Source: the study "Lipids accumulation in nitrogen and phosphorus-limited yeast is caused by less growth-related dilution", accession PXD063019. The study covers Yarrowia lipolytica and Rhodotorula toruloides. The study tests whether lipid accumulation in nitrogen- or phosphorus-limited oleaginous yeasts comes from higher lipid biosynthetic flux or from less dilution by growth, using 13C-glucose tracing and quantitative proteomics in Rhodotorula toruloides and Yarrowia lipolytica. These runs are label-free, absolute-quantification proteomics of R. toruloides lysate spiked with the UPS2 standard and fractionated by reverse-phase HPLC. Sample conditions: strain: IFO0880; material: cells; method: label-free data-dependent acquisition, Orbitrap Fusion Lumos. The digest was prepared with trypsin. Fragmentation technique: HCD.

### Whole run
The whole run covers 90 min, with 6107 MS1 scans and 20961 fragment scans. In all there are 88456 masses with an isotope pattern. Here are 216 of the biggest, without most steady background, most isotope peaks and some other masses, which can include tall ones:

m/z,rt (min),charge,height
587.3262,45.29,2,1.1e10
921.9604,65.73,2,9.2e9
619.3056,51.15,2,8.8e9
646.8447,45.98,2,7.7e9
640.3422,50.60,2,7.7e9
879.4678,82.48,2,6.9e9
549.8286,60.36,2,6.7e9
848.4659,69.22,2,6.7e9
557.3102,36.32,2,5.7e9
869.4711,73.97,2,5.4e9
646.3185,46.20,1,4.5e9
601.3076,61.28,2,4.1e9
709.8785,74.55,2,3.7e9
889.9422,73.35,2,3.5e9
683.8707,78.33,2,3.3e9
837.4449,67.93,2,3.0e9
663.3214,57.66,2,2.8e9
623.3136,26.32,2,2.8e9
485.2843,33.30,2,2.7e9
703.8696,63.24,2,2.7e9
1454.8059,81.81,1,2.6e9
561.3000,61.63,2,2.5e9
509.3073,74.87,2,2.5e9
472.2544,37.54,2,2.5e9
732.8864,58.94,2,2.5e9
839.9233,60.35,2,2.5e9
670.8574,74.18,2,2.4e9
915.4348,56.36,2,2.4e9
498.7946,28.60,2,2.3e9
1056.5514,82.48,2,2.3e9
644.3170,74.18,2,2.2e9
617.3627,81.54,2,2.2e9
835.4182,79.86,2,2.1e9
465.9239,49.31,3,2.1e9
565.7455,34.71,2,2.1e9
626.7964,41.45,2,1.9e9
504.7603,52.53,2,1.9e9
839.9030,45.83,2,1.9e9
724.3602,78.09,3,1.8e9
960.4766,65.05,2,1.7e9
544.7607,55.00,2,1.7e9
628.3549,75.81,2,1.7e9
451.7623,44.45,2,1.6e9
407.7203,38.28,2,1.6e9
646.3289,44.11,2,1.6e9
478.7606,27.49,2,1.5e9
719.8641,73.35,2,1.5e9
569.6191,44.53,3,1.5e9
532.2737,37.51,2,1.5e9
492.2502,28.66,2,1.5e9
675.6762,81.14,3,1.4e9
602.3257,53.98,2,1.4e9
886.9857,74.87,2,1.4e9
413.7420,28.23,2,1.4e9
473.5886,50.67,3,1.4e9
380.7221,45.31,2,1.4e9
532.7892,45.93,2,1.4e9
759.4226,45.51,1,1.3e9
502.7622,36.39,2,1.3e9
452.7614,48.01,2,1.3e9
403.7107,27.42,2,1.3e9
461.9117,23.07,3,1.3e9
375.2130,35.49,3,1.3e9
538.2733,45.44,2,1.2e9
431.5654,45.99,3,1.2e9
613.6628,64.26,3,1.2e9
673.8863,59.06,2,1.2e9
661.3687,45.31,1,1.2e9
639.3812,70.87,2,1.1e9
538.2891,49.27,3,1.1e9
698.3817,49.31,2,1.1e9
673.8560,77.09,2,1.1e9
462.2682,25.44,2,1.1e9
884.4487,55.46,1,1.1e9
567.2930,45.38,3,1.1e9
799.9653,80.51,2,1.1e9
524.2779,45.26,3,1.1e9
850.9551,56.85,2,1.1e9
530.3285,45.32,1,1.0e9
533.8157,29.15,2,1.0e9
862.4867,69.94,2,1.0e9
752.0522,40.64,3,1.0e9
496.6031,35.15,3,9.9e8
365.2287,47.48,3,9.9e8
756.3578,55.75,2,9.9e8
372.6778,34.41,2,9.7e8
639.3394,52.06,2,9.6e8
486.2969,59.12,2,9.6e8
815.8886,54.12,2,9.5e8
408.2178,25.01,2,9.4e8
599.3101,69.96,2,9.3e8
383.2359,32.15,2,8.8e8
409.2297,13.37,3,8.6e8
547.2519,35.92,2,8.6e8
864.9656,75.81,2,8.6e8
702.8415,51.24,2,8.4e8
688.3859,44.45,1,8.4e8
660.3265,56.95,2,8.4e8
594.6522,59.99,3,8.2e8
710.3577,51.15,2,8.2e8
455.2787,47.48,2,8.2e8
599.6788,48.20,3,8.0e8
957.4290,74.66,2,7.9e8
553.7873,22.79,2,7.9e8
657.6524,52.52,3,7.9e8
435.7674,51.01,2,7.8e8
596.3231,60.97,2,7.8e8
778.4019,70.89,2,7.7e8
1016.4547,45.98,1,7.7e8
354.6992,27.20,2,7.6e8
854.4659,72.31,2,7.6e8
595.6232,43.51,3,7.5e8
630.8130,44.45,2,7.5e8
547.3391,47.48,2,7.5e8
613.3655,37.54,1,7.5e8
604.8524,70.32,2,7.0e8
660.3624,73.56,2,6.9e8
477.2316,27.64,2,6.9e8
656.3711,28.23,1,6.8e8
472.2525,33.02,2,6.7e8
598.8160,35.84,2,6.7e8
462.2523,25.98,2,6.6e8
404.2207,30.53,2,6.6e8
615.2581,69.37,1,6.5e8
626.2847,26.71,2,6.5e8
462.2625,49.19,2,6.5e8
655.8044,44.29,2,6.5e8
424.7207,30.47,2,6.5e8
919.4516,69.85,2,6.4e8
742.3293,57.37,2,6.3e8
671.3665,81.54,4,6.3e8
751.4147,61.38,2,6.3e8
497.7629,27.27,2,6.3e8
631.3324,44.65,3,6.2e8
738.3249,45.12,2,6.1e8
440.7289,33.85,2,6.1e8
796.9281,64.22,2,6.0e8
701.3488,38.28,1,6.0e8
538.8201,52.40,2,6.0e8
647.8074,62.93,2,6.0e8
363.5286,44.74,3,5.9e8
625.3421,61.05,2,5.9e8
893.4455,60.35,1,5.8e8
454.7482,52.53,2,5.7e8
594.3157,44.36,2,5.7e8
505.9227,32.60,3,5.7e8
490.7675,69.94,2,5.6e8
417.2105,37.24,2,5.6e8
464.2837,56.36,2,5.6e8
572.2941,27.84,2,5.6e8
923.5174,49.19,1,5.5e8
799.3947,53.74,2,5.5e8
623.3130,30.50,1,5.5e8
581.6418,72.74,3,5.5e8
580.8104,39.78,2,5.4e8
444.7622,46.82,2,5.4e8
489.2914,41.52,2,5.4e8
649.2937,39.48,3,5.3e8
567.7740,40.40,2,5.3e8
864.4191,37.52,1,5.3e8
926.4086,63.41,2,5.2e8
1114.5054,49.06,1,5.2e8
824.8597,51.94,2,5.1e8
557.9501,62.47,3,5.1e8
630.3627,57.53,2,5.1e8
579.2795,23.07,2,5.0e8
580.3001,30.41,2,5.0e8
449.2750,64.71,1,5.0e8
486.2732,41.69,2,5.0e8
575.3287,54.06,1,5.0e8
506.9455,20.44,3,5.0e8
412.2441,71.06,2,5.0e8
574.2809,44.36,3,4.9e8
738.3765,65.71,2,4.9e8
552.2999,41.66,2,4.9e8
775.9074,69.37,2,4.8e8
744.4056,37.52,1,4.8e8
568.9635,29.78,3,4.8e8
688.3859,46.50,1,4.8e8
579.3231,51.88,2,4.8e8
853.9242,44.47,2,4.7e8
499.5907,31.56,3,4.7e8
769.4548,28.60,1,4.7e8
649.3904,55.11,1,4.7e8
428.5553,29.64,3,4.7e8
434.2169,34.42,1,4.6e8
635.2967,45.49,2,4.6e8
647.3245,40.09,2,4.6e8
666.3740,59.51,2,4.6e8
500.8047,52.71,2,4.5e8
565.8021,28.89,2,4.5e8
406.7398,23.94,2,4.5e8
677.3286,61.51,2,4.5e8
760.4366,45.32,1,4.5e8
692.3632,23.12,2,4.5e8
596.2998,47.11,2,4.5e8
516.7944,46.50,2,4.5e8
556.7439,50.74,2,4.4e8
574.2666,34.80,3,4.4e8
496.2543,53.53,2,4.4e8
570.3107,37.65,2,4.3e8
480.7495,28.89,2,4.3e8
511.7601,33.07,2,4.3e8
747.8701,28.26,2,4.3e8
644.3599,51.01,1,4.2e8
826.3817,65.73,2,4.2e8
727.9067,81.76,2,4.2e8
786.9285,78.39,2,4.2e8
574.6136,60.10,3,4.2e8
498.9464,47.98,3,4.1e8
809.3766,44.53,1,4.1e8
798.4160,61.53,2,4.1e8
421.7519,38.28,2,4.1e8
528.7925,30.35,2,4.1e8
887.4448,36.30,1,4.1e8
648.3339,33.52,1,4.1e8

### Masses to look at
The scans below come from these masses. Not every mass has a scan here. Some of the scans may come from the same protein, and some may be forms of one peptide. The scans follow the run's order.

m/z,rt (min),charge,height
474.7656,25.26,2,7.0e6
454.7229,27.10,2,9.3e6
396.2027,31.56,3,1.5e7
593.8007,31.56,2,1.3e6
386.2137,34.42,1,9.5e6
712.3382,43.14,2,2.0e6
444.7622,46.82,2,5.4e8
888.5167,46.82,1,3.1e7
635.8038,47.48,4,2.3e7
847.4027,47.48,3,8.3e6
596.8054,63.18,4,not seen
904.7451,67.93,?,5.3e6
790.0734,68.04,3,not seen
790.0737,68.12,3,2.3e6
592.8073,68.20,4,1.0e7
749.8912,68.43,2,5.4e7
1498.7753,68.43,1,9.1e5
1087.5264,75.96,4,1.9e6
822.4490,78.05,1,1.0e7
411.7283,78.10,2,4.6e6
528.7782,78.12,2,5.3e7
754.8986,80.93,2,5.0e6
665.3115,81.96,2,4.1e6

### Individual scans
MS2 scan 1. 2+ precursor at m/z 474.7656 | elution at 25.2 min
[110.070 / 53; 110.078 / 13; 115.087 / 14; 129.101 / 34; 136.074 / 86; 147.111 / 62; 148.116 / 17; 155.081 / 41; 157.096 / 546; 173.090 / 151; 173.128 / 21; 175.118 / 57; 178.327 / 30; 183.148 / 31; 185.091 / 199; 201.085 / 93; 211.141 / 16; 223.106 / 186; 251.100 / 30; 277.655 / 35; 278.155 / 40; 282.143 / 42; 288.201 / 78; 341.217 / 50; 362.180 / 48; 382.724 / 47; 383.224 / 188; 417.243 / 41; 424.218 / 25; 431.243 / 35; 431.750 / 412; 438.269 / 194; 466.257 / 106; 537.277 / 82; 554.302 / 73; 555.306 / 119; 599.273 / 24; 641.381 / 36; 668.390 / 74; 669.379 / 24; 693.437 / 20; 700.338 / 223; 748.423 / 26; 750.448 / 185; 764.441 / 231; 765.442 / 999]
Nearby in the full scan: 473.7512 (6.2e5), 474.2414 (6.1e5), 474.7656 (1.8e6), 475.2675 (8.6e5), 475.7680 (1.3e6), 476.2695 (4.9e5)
Interpreted peaks: [(175.118, "y1 +R"), (288.201, "y2 +L"), (417.243, "y3 +E"), (554.302, "y4 +H"), (277.655, "y4++"), (764.441, "y6 +PL"), (382.724, "y6++"), (431.243, "y7++ +P"), (185.091, "b2 +SP"), (282.143, "b3 +P"), (537.277, "y4-NH3"), (157.096, "a2"), (466.257, "precursor-NH3++"), (110.070, "imm H")]
Sequence: SPPLHELR
Estimated confidence: very high, 99%

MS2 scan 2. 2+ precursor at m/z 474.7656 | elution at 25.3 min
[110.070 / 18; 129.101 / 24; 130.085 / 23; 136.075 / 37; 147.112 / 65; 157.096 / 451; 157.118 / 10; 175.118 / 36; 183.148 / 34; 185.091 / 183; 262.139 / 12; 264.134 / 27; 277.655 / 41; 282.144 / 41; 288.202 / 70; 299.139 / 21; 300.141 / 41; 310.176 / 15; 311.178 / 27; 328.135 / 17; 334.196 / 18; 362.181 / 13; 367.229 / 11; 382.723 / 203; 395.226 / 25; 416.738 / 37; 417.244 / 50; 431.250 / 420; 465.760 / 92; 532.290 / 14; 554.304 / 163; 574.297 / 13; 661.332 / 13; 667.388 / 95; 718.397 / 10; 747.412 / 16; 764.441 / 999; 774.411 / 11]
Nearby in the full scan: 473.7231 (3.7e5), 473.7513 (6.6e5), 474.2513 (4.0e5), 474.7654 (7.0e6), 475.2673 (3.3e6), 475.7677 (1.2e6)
Same precursor as scan 1 and at about the same time. The peaks in common include that scan's y1, y2, y3, y4, y4++, y6, y6++ and y7++.
Interpreted peaks: [(175.118, "y1 +R"), (288.202, "y2 +L"), (417.244, "y3 +E"), (554.304, "y4 +H"), (277.655, "y4++"), (667.388, "y5 +L"), (334.196, "y5++"), (764.441, "y6 +P"), (382.723, "y6++"), (431.250, "y7++ +P"), (185.091, "b2 +SP"), (282.144, "b3 +P"), (395.226, "b4 +L"), (532.290, "b5 +H"), (661.332, "b6 +E"), (774.411, "b7 +L"), (747.412, "y6-NH3"), (264.134, "b3-H2O"), (157.096, "a2"), (465.760, "precursor-H2O++"), (574.297, "internal-PPLHE"), (110.070, "imm H")]
Sequence: SPPLHELR
Estimated confidence: very high, 99%

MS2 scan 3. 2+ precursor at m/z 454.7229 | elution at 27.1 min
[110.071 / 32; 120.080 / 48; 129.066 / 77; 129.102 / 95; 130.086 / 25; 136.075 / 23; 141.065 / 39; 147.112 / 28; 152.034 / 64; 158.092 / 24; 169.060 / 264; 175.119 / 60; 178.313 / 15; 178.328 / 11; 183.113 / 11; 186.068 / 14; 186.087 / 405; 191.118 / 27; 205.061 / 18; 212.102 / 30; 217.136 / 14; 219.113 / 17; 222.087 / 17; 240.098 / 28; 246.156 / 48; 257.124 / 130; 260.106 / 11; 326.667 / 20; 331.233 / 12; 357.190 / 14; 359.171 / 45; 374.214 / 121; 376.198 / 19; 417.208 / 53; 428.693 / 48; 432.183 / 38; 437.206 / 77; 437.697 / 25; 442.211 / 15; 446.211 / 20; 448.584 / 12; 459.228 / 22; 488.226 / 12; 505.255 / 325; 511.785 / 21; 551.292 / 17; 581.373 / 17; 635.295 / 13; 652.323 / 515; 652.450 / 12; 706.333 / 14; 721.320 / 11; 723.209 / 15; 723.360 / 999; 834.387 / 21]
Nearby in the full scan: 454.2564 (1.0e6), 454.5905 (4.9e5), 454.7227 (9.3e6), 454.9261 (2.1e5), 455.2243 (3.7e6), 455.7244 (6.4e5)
Interpreted peaks: [(175.119, "y1 +R"), (246.156, "y2 +A"), (374.214, "y3 +Q"), (505.255, "y4 +M"), (652.323, "y5 +F"), (326.667, "y5++"), (723.360, "y6 +A"), (186.087, "b2 +GQ"), (257.124, "b3 +A"), (357.190, "y3-NH3"), (488.226, "y4-NH3"), (635.295, "y5-NH3"), (706.333, "y6-NH3"), (834.387, "y7-NH3"), (169.060, "b2-NH3"), (240.098, "b3-NH3"), (158.092, "a2"), (446.211, "precursor-NH3++"), (191.118, "internal-AF-CO"), (219.113, "internal-AF"), (260.106, "internal-MQ"), (120.080, "imm F")]
Sequence: GQAFMQAR
Estimated confidence: very high, 99%

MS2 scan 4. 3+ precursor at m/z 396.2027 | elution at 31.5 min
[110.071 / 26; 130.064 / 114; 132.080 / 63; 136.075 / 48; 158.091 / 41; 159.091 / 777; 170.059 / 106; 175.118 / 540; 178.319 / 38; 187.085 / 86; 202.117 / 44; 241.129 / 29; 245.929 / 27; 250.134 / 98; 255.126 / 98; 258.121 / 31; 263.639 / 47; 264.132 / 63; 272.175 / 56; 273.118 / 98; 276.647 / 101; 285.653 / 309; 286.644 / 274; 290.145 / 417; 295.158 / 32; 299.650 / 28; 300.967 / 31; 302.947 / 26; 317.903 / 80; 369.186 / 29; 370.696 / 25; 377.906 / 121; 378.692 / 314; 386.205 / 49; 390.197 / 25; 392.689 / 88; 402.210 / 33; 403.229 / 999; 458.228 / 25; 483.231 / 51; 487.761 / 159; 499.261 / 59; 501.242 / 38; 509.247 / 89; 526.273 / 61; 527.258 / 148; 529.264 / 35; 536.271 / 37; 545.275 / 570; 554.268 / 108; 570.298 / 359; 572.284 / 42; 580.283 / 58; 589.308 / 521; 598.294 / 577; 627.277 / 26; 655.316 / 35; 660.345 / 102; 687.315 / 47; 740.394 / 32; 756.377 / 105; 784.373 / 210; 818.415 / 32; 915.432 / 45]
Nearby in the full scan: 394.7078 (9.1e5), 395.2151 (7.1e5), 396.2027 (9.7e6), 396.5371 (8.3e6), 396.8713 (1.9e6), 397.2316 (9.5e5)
Interpreted peaks: [(175.118, "y1 +R"), (290.145, "y2 +D"), (403.229, "y3 +I"), (202.117, "y3++"), (589.308, "y4 +W"), (295.158, "y4++"), (660.345, "y5 +A"), (818.415, "y7 +GT"), (487.761, "y8++ +R"), (545.275, "y9++ +D"), (369.186, "b3 +PDR"), (527.258, "b5 +GT"), (264.132, "b5++"), (598.294, "b6 +A"), (299.650, "b6++"), (784.373, "b7 +W"), (392.689, "b7++"), (158.091, "y1-NH3"), (273.118, "y2-NH3"), (386.205, "y3-NH3"), (572.284, "y4-NH3"), (286.644, "y4-NH3++"), (536.271, "y9-H2O++"), (509.247, "b5-H2O"), (255.126, "b5-H2O++"), (580.283, "b6-H2O"), (499.261, "a5"), (570.298, "a6"), (756.377, "a7"), (390.197, "precursor-H2O+++"), (258.121, "internal-AW"), (159.091, "imm W")]
Sequence: PDRGTAWIDR
Estimated confidence: very high, 99%

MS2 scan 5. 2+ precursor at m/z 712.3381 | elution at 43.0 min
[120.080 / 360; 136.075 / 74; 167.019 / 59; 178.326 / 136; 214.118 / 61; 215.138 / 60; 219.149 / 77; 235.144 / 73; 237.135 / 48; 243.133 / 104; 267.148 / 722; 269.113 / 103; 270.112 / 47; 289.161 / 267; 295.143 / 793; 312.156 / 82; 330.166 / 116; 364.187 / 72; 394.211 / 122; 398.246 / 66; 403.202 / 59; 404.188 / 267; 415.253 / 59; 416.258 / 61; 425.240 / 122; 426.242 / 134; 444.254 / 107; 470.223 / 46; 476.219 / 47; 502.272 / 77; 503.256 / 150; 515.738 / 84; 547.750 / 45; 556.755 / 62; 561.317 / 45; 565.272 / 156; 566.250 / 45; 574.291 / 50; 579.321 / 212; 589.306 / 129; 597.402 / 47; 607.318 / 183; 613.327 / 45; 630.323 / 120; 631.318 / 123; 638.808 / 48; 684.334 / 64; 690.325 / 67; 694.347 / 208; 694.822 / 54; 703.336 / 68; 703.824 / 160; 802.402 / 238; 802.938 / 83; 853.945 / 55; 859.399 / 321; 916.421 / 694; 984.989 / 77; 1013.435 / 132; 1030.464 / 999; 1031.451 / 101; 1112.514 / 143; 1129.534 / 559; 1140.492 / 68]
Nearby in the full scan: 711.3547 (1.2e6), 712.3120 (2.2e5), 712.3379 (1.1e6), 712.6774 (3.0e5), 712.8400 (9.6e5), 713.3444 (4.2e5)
Interpreted peaks: [(289.161, "y3 +GGR"), (404.188, "y4 +N[Deamidated]"), (503.256, "y5 +V"), (574.291, "y6 +A"), (631.318, "y7 +G"), (859.399, "y10 +GGN"), (916.421, "y11 +G"), (1030.464, "y12 +N"), (515.738, "y12++"), (1129.534, "y13 +V"), (638.808, "y14++ +F"), (295.143, "b2 +FF"), (394.211, "b3 +V"), (565.272, "b5 +NG"), (1013.435, "y12-NH3"), (1112.514, "y13-NH3"), (556.755, "y13-NH3++"), (267.148, "a2"), (703.336, "precursor-H2O++"), (703.824, "precursor-NH3++"), (214.118, "internal-VN"), (120.080, "imm F")]
Sequence: FFVNGGGNGAVN[Deamidated]GGR
Estimated confidence: very high, 98%

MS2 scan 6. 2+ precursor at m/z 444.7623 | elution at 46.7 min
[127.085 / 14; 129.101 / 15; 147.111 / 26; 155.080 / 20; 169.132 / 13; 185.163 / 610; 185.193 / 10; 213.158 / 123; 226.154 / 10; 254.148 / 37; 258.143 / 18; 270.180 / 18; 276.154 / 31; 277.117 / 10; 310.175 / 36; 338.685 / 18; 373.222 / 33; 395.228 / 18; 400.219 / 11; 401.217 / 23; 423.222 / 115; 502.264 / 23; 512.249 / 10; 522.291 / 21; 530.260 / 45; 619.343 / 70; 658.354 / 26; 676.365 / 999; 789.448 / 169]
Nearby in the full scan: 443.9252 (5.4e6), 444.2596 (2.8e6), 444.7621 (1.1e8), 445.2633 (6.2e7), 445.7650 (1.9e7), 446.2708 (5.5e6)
Interpreted peaks: [(147.111, "y1 +K"), (276.154, "y2 +E"), (423.222, "y3 +F"), (522.291, "y4 +V"), (619.343, "y5 +P"), (310.175, "y5++"), (676.365, "y6 +G"), (338.685, "y6++"), (789.448, "y7 +I"), (395.228, "y7++"), (213.158, "b2 +VI"), (270.180, "b3 +G"), (129.101, "y1-H2O"), (258.143, "y2-H2O"), (658.354, "y6-H2O"), (185.163, "a2"), (127.085, "internal-GP-CO"), (155.080, "internal-GP"), (254.148, "internal-GPV"), (277.117, "internal-FE"), (401.217, "internal-GPVF")]
Sequence: VIGPVFEK
Estimated confidence: very high, 99%

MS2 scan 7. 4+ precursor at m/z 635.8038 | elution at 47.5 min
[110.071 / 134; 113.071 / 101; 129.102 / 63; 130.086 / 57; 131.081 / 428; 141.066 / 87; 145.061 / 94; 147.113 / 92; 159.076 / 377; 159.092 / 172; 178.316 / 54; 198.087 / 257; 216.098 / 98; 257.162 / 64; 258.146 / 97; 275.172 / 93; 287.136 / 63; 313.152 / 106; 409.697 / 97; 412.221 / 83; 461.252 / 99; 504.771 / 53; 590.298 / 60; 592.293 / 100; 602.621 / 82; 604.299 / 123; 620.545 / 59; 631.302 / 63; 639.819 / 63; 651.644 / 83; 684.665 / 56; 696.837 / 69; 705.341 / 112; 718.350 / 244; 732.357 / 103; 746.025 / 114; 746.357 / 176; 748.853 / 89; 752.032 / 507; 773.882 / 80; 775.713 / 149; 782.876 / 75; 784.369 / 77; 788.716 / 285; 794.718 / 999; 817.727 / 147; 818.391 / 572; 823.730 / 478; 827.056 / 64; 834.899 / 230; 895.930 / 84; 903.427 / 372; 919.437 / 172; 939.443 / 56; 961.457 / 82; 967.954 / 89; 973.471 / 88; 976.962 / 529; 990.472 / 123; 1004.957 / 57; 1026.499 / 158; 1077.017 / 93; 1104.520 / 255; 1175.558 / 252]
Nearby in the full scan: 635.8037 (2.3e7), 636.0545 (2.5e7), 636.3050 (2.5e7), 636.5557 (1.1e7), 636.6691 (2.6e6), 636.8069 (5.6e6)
Interpreted peaks: [(147.113, "y1 +K"), (275.172, "y2 +Q"), (461.252, "y3 +W"), (592.293, "y4 +M"), (818.391, "y6 +PE"), (409.697, "y6++"), (919.437, "y7 +T"), (990.472, "y8 +A"), (1104.520, "y9 +N"), (1175.558, "y10 +A"), (705.341, "y12++ +PH"), (748.853, "y13++ +S"), (784.369, "y14++ +A"), (834.899, "y15++ +T"), (903.427, "y16++ +H"), (602.621, "y16+++"), (976.962, "y17++ +F"), (651.644, "y17+++"), (1026.499, "y18++ +V"), (684.665, "y18+++"), (1077.017, "y19++ +T"), (718.350, "y19+++"), (752.032, "y20+++ +T"), (775.713, "y21+++ +A"), (794.718, "y22+++ +G"), (823.730, "y23+++ +S"), (159.076, "b2 +AS"), (216.098, "b3 +G"), (287.136, "b4 +A"), (973.471, "b10"), (129.102, "y1-H2O"), (130.086, "y1-NH3"), (257.162, "y2-H2O"), (258.146, "y2-NH3"), (967.954, "y17-H2O++"), (141.066, "b2-H2O"), (198.087, "b3-H2O"), (131.081, "a2"), (631.302, "precursor-H2O++++"), (145.061, "internal-SG"), (110.071, "imm H"), (159.092, "imm W")]
Sequence: ASGATTVFHTASPHANATPEMWQK
Estimated confidence: very high, 99%

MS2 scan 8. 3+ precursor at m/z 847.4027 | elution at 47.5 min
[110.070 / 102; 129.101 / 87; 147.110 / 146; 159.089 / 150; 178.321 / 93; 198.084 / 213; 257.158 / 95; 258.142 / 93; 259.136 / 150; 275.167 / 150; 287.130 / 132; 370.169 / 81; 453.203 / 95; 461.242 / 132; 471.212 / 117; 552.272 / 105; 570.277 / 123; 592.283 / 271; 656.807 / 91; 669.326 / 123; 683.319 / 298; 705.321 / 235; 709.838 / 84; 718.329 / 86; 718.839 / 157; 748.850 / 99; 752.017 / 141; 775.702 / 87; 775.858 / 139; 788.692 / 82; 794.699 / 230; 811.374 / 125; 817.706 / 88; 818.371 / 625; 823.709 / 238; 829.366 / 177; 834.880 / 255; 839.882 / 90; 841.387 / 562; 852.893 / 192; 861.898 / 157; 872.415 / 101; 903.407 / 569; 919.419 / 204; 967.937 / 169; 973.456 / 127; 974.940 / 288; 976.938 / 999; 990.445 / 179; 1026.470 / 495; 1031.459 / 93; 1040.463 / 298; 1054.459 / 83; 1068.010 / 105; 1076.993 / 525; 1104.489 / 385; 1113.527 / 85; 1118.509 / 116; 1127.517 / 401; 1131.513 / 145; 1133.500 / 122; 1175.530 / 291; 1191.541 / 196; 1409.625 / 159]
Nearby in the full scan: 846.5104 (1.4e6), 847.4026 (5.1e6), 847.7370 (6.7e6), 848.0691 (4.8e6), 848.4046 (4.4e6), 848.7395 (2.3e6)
The same neutral mass as scan 7, in a different charge state and at about the same time. Shared peaks include that scan's y2, y3, y4, y6, y7, y15++, y16++ and y19++.
Interpreted peaks: [(147.110, "y1 +K"), (275.167, "y2 +Q"), (461.242, "y3 +W"), (592.283, "y4 +M"), (818.371, "y6 +PE"), (919.419, "y7 +T"), (1104.489, "y9 +NA"), (1175.530, "y10 +A"), (705.321, "y12++ +PH"), (834.880, "y15++ +TAS"), (903.407, "y16++ +H"), (976.938, "y17++ +F"), (1026.470, "y18++ +V"), (1076.993, "y19++ +T"), (1127.517, "y20++ +T"), (1191.541, "y22++ +GA"), (794.699, "y22+++"), (823.709, "y23+++ +S"), (287.130, "b4"), (872.415, "b9"), (973.456, "b10 +T"), (1131.513, "b12 +AS"), (683.319, "b14++ +PH"), (718.839, "b15++ +A"), (775.858, "b16++ +N"), (811.374, "b17++ +A"), (861.898, "b18++ +T"), (974.940, "b20++ +PE"), (1040.463, "b21++ +M"), (1133.500, "b22++ +W"), (129.101, "y1-H2O"), (257.158, "y2-H2O"), (258.142, "y2-NH3"), (967.937, "y17-H2O++"), (1118.509, "y20-H2O++"), (198.084, "b3-H2O"), (370.169, "b5-H2O"), (471.212, "b6-H2O"), (570.277, "b7-H2O"), (709.838, "b15-H2O++"), (852.893, "b18-H2O++"), (1031.459, "b21-H2O++"), (259.136, "a4"), (841.387, "precursor-H2O+++"), (110.070, "imm H"), (159.089, "imm W")]
Sequence: ASGATTVFHTASPHANATPEMWQK
Estimated confidence: very high, 99%

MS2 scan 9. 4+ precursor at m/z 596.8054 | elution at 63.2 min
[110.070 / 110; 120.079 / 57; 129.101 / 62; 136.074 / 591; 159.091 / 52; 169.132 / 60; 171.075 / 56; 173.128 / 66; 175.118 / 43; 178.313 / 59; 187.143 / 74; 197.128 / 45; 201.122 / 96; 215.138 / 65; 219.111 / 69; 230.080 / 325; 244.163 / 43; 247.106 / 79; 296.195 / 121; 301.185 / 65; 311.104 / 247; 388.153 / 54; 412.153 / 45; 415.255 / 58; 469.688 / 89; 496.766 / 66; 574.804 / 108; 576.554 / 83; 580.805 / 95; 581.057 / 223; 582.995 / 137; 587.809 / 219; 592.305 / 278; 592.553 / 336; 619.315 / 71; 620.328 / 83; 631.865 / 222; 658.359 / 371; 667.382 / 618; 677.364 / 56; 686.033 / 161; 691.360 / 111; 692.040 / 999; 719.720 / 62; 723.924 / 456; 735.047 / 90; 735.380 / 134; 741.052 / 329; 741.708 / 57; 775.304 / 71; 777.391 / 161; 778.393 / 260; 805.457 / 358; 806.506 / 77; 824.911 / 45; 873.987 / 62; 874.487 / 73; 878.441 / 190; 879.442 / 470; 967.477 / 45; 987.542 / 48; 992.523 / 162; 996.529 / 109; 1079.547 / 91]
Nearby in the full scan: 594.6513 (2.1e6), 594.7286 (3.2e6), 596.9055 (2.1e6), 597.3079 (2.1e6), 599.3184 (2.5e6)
Interpreted peaks: [(244.163, "y2 +PK"), (301.185, "y3 +G"), (631.865, "y12++"), (667.382, "y13++ +A"), (723.924, "y14++ +L"), (805.457, "y15++ +Y"), (873.987, "y16++ +H"), (582.995, "y16+++"), (658.359, "y18+++ +PE"), (692.040, "y19+++ +T"), (741.052, "y20+++ +M[Oxidation]"), (311.104, "b2 +YM[Oxidation]"), (412.153, "b3 +T"), (775.304, "b6 +PEH"), (388.153, "b6++"), (469.688, "b7++ +Y"), (129.101, "y1-H2O"), (247.106, "b2-CH4SO"), (580.805, "precursor-CH4SO++++"), (592.305, "precursor-H2O++++"), (592.553, "precursor-NH3++++"), (173.128, "internal-SL-CO"), (201.122, "internal-SL"), (110.070, "imm H"), (136.074, "imm Y"), (581.057, "precursor-CH4SO++++ iso1"), (874.487, "y16++ iso1")]
Sequence: YM[Oxidation]TPEHYLASLRPPNPSLGPK
Estimated confidence: very high, 99%

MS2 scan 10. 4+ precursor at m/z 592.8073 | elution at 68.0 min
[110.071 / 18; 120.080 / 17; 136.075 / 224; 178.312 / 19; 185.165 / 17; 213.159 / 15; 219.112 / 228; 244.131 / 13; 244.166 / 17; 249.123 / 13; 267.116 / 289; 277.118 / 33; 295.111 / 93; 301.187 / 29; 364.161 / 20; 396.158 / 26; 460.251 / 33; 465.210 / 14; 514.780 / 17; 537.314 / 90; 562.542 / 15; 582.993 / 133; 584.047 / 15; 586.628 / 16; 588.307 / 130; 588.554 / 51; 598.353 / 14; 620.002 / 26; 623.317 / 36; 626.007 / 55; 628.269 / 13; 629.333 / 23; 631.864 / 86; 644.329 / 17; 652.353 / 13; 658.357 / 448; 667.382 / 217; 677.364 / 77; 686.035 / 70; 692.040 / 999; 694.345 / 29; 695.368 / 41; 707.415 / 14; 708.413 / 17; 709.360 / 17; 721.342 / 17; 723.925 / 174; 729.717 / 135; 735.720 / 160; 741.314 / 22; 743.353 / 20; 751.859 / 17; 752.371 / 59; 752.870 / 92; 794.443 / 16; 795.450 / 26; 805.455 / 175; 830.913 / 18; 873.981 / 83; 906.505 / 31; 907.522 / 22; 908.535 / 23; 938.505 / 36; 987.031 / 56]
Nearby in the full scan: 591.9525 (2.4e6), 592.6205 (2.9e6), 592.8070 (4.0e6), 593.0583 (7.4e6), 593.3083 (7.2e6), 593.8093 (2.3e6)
Interpreted peaks: [(244.166, "y2 +PK"), (301.187, "y3 +G"), (598.353, "y6 +PSL"), (906.505, "y9 +PPN"), (631.864, "y12++ +SLR"), (667.382, "y13++ +A"), (723.925, "y14++ +L"), (805.455, "y15++ +Y"), (873.981, "y16++ +H"), (582.993, "y16+++"), (938.505, "y17++ +E"), (626.007, "y17+++"), (987.031, "y18++ +P"), (658.357, "y18+++"), (692.040, "y19+++ +T"), (295.111, "b2 +FM[Oxidation]"), (396.158, "b3 +T"), (695.368, "y7-NH3"), (267.116, "a2"), (588.307, "precursor-H2O++++"), (588.554, "precursor-NH3++++"), (364.161, "internal-PEH"), (465.210, "internal-TPEH"), (110.071, "imm H"), (120.080, "imm F"), (136.075, "imm Y")]
Sequence: FM[Oxidation]TPEHYLASLRPPNPSLGPK
Estimated confidence: low, 55%
Alternative assignments: YMTPEHYLASLRPPNPSLGPK (very low, 30%)
Another sequence also explains some of the peaks.

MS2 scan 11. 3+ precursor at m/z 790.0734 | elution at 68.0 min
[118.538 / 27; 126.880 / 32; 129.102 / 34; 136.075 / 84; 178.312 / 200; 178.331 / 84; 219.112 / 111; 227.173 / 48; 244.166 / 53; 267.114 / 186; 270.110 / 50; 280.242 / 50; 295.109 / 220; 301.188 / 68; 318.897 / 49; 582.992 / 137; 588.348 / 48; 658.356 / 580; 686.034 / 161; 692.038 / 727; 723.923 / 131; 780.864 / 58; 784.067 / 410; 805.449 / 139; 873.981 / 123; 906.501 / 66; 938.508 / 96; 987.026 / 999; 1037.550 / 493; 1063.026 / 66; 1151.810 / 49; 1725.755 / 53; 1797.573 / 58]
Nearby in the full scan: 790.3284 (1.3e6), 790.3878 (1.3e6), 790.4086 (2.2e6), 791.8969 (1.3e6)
Interpreted peaks: [(244.166, "y2 +PK"), (301.188, "y3 +G"), (906.501, "y9"), (588.348, "y11++ +LR"), (723.923, "y14++ +LAS"), (805.449, "y15++ +Y"), (873.981, "y16++ +H"), (938.508, "y17++ +E"), (987.026, "y18++ +P"), (658.356, "y18+++"), (1037.550, "y19++ +T"), (692.038, "y19+++"), (295.109, "b2 +FM[Oxidation]"), (1063.026, "b19++"), (129.102, "y1-H2O"), (267.114, "a2"), (784.067, "precursor-H2O+++"), (136.075, "imm Y")]
Sequence: FM[Oxidation]TPEHYLASLRPPNPSLGPK
Estimated confidence: low, 50%
Alternative assignments: YMTPEHYLASLRPPNPSLGPK (low, 40%)
Another sequence also explains some of the peaks.

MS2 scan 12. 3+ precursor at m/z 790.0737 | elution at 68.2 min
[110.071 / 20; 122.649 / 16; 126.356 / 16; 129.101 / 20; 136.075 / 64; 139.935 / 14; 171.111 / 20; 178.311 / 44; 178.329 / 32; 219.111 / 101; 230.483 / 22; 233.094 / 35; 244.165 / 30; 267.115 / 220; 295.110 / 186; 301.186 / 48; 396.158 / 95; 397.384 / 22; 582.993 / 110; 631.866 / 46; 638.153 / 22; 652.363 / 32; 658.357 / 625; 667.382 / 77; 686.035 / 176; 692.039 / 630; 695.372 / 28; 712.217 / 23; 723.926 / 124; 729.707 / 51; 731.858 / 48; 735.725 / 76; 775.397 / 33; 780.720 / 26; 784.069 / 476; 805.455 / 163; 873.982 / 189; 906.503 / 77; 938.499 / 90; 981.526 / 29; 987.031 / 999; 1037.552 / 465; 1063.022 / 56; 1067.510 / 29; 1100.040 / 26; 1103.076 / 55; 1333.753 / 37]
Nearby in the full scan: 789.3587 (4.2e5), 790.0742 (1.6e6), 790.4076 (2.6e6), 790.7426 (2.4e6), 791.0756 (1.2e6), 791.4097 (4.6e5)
Relative to scan 9, this peptide measures about 15.99 Da lighter. Recurring here: scan 9's y3, y12++, y13++, y14++, y15++, y16++, y18+++ and y19+++. Moved by the same mass: scan 9's b2 to 295.110, b3 to 396.158.
Interpreted peaks: [(244.165, "y2 +PK"), (301.186, "y3 +G"), (906.503, "y9"), (631.866, "y12++ +SLR"), (1333.753, "y13 +A"), (667.382, "y13++"), (723.926, "y14++ +L"), (805.455, "y15++ +Y"), (873.982, "y16++ +H"), (938.499, "y17++ +E"), (987.031, "y18++ +P"), (658.357, "y18+++"), (1037.552, "y19++ +T"), (692.039, "y19+++"), (1103.076, "y20++ +M"), (295.110, "b2 +YM"), (396.158, "b3 +T"), (731.858, "b12++"), (1063.022, "b19++"), (129.101, "y1-H2O"), (695.372, "y7-NH3"), (267.115, "a2"), (784.069, "precursor-H2O+++"), (171.111, "internal-LG"), (233.094, "internal-MT"), (110.071, "imm H"), (136.075, "imm Y")]
Sequence: YMTPEHYLASLRPPNPSLGPK
Estimated confidence: very high, 98%

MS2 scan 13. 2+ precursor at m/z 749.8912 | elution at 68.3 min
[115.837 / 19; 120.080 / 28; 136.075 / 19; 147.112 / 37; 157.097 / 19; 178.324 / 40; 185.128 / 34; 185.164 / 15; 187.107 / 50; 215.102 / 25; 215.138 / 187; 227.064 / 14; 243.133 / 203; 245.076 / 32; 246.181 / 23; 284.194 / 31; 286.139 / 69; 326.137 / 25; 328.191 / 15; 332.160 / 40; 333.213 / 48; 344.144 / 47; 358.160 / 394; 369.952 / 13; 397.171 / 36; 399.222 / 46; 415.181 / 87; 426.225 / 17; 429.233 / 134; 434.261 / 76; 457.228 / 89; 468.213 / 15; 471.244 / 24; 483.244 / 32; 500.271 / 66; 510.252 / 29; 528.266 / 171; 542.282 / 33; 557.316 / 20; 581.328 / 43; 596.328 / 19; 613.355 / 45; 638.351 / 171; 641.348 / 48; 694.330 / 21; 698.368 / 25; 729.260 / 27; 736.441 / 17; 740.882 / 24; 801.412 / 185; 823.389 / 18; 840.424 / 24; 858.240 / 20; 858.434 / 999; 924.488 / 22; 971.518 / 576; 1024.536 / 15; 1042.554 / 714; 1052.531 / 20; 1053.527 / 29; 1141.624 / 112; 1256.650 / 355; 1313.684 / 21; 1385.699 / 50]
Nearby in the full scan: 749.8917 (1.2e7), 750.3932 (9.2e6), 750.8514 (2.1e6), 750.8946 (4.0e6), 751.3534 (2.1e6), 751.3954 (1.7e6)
Interpreted peaks: [(147.112, "y1 +K"), (246.181, "y2 +V"), (333.213, "y3 +S"), (434.261, "y4 +T"), (581.328, "y5 +F"), (638.351, "y6 +G"), (801.412, "y7 +Y"), (858.434, "y8 +G"), (971.518, "y9 +L"), (1042.554, "y10 +A"), (1141.624, "y11 +V"), (1256.650, "y12 +D"), (1385.699, "y13 +E"), (243.133, "b2 +LE"), (358.160, "b3 +D"), (457.228, "b4 +V"), (528.266, "b5 +A"), (641.348, "b6 +L"), (698.368, "b7 +G"), (840.424, "y8-H2O"), (1024.536, "y10-H2O"), (510.252, "b5-H2O"), (215.138, "a2"), (429.233, "a4"), (500.271, "a5"), (613.355, "a6"), (740.882, "precursor-H2O++"), (185.128, "internal-AL"), (187.107, "internal-SV"), (215.102, "internal-DV"), (227.064, "internal-ED-H2O"), (245.076, "internal-ED"), (284.194, "internal-VAL"), (286.139, "internal-DVA"), (326.137, "internal-EDV-H2O"), (344.144, "internal-EDV"), (399.222, "internal-DVAL"), (415.181, "internal-EDVA"), (120.080, "imm F"), (136.075, "imm Y")]
Sequence: LEDVALGYGFTSVK
Estimated confidence: very high, 99%

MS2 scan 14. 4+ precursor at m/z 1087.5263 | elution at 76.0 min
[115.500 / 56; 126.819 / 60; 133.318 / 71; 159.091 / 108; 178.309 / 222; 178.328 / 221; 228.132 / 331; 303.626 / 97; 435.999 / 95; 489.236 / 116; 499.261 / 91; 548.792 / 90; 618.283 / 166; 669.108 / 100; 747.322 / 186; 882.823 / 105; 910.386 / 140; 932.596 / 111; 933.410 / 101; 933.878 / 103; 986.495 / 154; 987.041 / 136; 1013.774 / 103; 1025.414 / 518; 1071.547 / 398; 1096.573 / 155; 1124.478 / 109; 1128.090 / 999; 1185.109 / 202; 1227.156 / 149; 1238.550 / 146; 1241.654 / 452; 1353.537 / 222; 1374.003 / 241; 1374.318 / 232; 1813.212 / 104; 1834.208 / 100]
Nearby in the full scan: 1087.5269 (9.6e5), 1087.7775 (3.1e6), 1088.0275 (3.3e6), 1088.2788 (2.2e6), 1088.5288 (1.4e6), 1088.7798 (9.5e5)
Interpreted peaks: [(489.236, "y4"), (618.283, "y5 +E"), (747.322, "y6 +E"), (910.386, "y7 +Y"), (1025.414, "y8 +D"), (1124.478, "y9 +V"), (1353.537, "y11 +DN"), (933.410, "y15++"), (1374.003, "y38+++"), (228.132, "b2 +VQ"), (1185.109, "b24++"), (1241.654, "b25++ +L"), (159.091, "imm W")]
Sequence: VQPPPPSHVGDLVPADTPHAVSVALPTWQDNVDYEEGEQR
Estimated confidence: high, 90%

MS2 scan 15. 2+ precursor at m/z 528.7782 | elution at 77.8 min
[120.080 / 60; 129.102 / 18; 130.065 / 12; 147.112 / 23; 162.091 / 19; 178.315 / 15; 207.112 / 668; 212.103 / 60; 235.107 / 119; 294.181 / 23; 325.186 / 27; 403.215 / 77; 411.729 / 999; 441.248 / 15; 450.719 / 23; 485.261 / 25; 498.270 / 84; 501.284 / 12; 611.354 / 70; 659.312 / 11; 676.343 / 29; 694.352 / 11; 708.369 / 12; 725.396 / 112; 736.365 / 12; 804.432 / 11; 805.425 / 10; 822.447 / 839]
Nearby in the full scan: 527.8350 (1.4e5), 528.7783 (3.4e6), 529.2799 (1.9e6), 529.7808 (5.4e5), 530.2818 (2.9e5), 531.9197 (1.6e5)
Interpreted peaks: [(147.112, "y1 +K"), (294.181, "y2 +F"), (441.248, "y3 +F"), (498.270, "y4 +G"), (611.354, "y5 +I"), (725.396, "y6 +N"), (822.447, "y7 +P"), (411.729, "y7++"), (485.261, "y8++ +F"), (235.107, "b2 +SF"), (129.102, "y1-H2O"), (708.369, "y6-NH3"), (805.425, "y7-NH3"), (403.215, "y7-NH3++"), (207.112, "a2"), (212.103, "internal-PN"), (325.186, "internal-PNI"), (676.343, "internal-PNIGFF"), (120.080, "imm F")]
Sequence: SFPNIGFFK
Estimated confidence: very high, 99%

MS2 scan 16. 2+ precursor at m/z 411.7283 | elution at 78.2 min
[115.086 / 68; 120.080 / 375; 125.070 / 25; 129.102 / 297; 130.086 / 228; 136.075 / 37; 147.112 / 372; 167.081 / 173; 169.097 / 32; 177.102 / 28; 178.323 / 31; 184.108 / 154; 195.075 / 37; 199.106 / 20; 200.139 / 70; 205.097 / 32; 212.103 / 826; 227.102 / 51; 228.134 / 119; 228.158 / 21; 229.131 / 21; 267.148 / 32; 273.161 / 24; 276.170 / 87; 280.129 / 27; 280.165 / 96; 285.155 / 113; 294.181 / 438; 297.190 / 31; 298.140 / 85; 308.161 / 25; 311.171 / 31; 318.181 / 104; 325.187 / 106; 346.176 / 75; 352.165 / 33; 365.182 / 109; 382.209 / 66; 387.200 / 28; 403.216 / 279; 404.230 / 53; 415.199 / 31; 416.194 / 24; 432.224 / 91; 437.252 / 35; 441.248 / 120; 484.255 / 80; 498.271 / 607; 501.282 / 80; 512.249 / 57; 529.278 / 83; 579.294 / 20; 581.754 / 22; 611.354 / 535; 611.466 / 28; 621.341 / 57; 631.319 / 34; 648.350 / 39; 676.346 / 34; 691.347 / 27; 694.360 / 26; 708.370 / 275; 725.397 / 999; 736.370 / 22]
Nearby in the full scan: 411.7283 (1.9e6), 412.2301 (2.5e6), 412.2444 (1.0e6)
Compared with scan 15, the neutral mass is about 234.10 Da lighter. The two peak together, so the shorter may have broken off the longer in the ion source. Shared peaks include that scan's y1, y2, y3, y4, y5 and y6.
Interpreted peaks: [(147.112, "y1 +K"), (294.181, "y2 +F"), (441.248, "y3 +F"), (498.271, "y4 +G"), (611.354, "y5 +I"), (725.397, "y6 +N"), (212.103, "b2 +PN"), (325.187, "b3 +I"), (382.209, "b4 +G"), (529.278, "b5 +F"), (676.346, "b6 +F"), (129.102, "y1-H2O"), (130.086, "y1-NH3"), (276.170, "y2-H2O"), (708.370, "y6-NH3"), (195.075, "b2-NH3"), (308.161, "b3-NH3"), (365.182, "b4-NH3"), (512.249, "b5-NH3"), (184.108, "a2"), (297.190, "a3"), (501.282, "a5"), (648.350, "a6"), (403.216, "precursor-NH3++"), (177.102, "internal-GF-CO"), (200.139, "internal-NI-CO"), (205.097, "internal-GF"), (228.134, "internal-NI"), (285.155, "internal-NIG"), (318.181, "internal-IGF"), (352.165, "internal-GFF"), (432.224, "internal-NIGF"), (120.080, "imm F")]
Sequence: PNIGFFK
Estimated confidence: very high, 99%

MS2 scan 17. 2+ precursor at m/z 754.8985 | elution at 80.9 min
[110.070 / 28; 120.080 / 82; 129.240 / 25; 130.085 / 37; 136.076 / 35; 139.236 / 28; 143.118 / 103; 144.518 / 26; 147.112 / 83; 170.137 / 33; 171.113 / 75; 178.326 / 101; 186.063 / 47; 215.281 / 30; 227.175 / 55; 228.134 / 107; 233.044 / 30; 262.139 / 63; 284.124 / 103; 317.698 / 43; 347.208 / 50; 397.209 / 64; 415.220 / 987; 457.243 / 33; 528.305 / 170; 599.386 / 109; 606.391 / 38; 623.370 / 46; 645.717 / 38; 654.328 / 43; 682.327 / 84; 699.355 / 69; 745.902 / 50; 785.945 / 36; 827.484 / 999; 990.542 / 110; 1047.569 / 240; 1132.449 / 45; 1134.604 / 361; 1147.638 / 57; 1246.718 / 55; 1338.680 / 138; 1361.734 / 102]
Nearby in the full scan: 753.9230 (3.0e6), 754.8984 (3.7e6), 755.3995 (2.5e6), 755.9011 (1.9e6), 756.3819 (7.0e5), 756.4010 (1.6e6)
Interpreted peaks: [(599.386, "y5"), (827.484, "y7 +PM"), (990.542, "y8 +Y"), (1047.569, "y9 +G"), (1134.604, "y10 +S"), (1338.680, "y12 +GF"), (171.113, "b2 +AV"), (228.134, "b3 +G"), (682.327, "b7"), (143.118, "a2"), (654.328, "a7"), (745.902, "precursor-H2O++"), (227.175, "internal-LL"), (120.080, "imm F"), (136.076, "imm Y")]
Sequence: AVGFSGYPMPTLLR
Estimated confidence: very high, 99%

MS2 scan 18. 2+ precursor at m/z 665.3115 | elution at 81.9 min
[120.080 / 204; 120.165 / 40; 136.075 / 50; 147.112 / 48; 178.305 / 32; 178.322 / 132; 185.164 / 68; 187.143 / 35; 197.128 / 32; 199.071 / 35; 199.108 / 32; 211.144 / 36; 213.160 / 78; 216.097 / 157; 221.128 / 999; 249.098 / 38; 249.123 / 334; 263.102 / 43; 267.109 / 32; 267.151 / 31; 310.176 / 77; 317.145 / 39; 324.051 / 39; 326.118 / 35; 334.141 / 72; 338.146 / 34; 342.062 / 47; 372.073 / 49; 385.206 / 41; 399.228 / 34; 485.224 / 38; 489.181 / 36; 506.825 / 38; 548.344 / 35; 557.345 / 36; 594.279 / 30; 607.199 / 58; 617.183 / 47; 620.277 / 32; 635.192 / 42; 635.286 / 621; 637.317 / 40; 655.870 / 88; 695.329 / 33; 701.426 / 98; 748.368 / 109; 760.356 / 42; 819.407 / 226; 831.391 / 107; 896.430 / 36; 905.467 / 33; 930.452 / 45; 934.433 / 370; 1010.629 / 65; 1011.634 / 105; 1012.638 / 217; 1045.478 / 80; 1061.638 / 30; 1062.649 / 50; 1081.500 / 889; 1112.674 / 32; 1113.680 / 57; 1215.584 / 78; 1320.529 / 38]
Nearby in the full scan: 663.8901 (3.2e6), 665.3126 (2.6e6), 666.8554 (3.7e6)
Interpreted peaks: [(147.112, "y1 +K"), (310.176, "y2 +Y"), (635.286, "y4 +PC[Nethylmaleimide]"), (748.368, "y5 +L"), (819.407, "y6 +A"), (934.433, "y7 +D"), (1081.500, "y8 +F"), (249.123, "b2 +TF"), (221.128, "a2"), (211.144, "internal-LP"), (263.102, "internal-FD"), (326.118, "internal-PC[Nethylmaleimide]"), (334.141, "internal-FDA"), (489.181, "internal-PC[Nethylmaleimide]Y"), (120.080, "imm F"), (136.075, "imm Y")]
Sequence: TFFDALPC[Nethylmaleimide]YK
Estimated confidence: very high, 99%

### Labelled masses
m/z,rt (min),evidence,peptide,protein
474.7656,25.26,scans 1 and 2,SPPLHELR,Putative cystathionine gamma-synthase (A0A0K3CQE2)
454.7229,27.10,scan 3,GQAFMQAR,COP9 signalosome complex subunit (A0A0K3CAN0)
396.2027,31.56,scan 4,PDRGTAWIDR,COP9 signalosome complex subunit (A0A0K3CAN0)
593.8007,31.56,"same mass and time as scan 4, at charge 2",PDRGTAWIDR,COP9 signalosome complex subunit (A0A0K3CAN0)
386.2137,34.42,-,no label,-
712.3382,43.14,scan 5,FFVNGGGNGAVN[Deamidated]GGR,Putative cystathionine gamma-synthase (A0A0K3CQE2)
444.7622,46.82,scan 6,VIGPVFEK,Thioredoxin (A0A0K3C808)
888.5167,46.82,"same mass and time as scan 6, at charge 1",VIGPVFEK,Thioredoxin (A0A0K3C808)
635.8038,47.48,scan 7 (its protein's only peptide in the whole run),ASGATTVFHTASPHANATPEMWQK,C-3 sterol dehydrogenase (A0A0K3CH90) (rests on one peptide)
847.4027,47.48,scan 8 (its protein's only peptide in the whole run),ASGATTVFHTASPHANATPEMWQK,C-3 sterol dehydrogenase (A0A0K3CH90) (rests on one peptide)
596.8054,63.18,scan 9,YM[Oxidation]TPEHYLASLRPPNPSLGPK,Putative cystathionine gamma-synthase (A0A0K3CQE2)
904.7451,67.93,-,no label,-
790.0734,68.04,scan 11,FM[Oxidation]TPEHYLASLRPPNPSLGPK (uncertain),-
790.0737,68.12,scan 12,YMTPEHYLASLRPPNPSLGPK,Putative cystathionine gamma-synthase (A0A0K3CQE2)
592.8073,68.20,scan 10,FM[Oxidation]TPEHYLASLRPPNPSLGPK (uncertain),-
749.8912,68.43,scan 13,LEDVALGYGFTSVK,Aldo/keto reductase family-domain containing protein (A0A0K3CJT2)
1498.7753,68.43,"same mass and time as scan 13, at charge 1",LEDVALGYGFTSVK,Aldo/keto reductase family-domain containing protein (A0A0K3CJT2)
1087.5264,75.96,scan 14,VQPPPPSHVGDLVPADTPHAVSVALPTWQDNVDYEEGEQR,Putative cystathionine gamma-synthase (A0A0K3CQE2)
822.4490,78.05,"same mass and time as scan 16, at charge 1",PNIGFFK,Thioredoxin (A0A0K3C808)
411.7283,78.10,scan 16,PNIGFFK,Thioredoxin (A0A0K3C808)
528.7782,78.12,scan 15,SFPNIGFFK,Thioredoxin (A0A0K3C808)
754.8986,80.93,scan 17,AVGFSGYPMPTLLR,Aldo/keto reductase family-domain containing protein (A0A0K3CJT2)
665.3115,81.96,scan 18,TFFDALPC[Nethylmaleimide]YK,Putative cystathionine gamma-synthase (A0A0K3CQE2)

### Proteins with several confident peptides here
- Scans 1, 2, 5, 9, 12, 14 and 18: 5 peptides of Putative cystathionine gamma-synthase (FGENESH: predicted gene_16.105, A0A0K3CQE2). These scans cover residues 7-46, 210-224, 496-503, 651-671 and 691-700 of its 774 residues.
- Scans 3 and 4: 2 peptides of COP9 signalosome complex subunit (FGENESH: predicted gene_2.635, A0A0K3CAN0). These scans cover residues 46-55 and 457-464 of its 496 residues.
- Scans 6, 15 and 16: 3 peptides of Thioredoxin (FGENESH: predicted gene_1.491, A0A0K3C808). These scans cover residues 37-44 and 48-56 of its 108 residues.
- Scans 13 and 17: 2 peptides of Aldo/keto reductase family-domain containing protein (FGENESH: predicted gene_9.390, A0A0K3CJT2). These scans cover residues 213-226 and 313-326 of its 411 residues.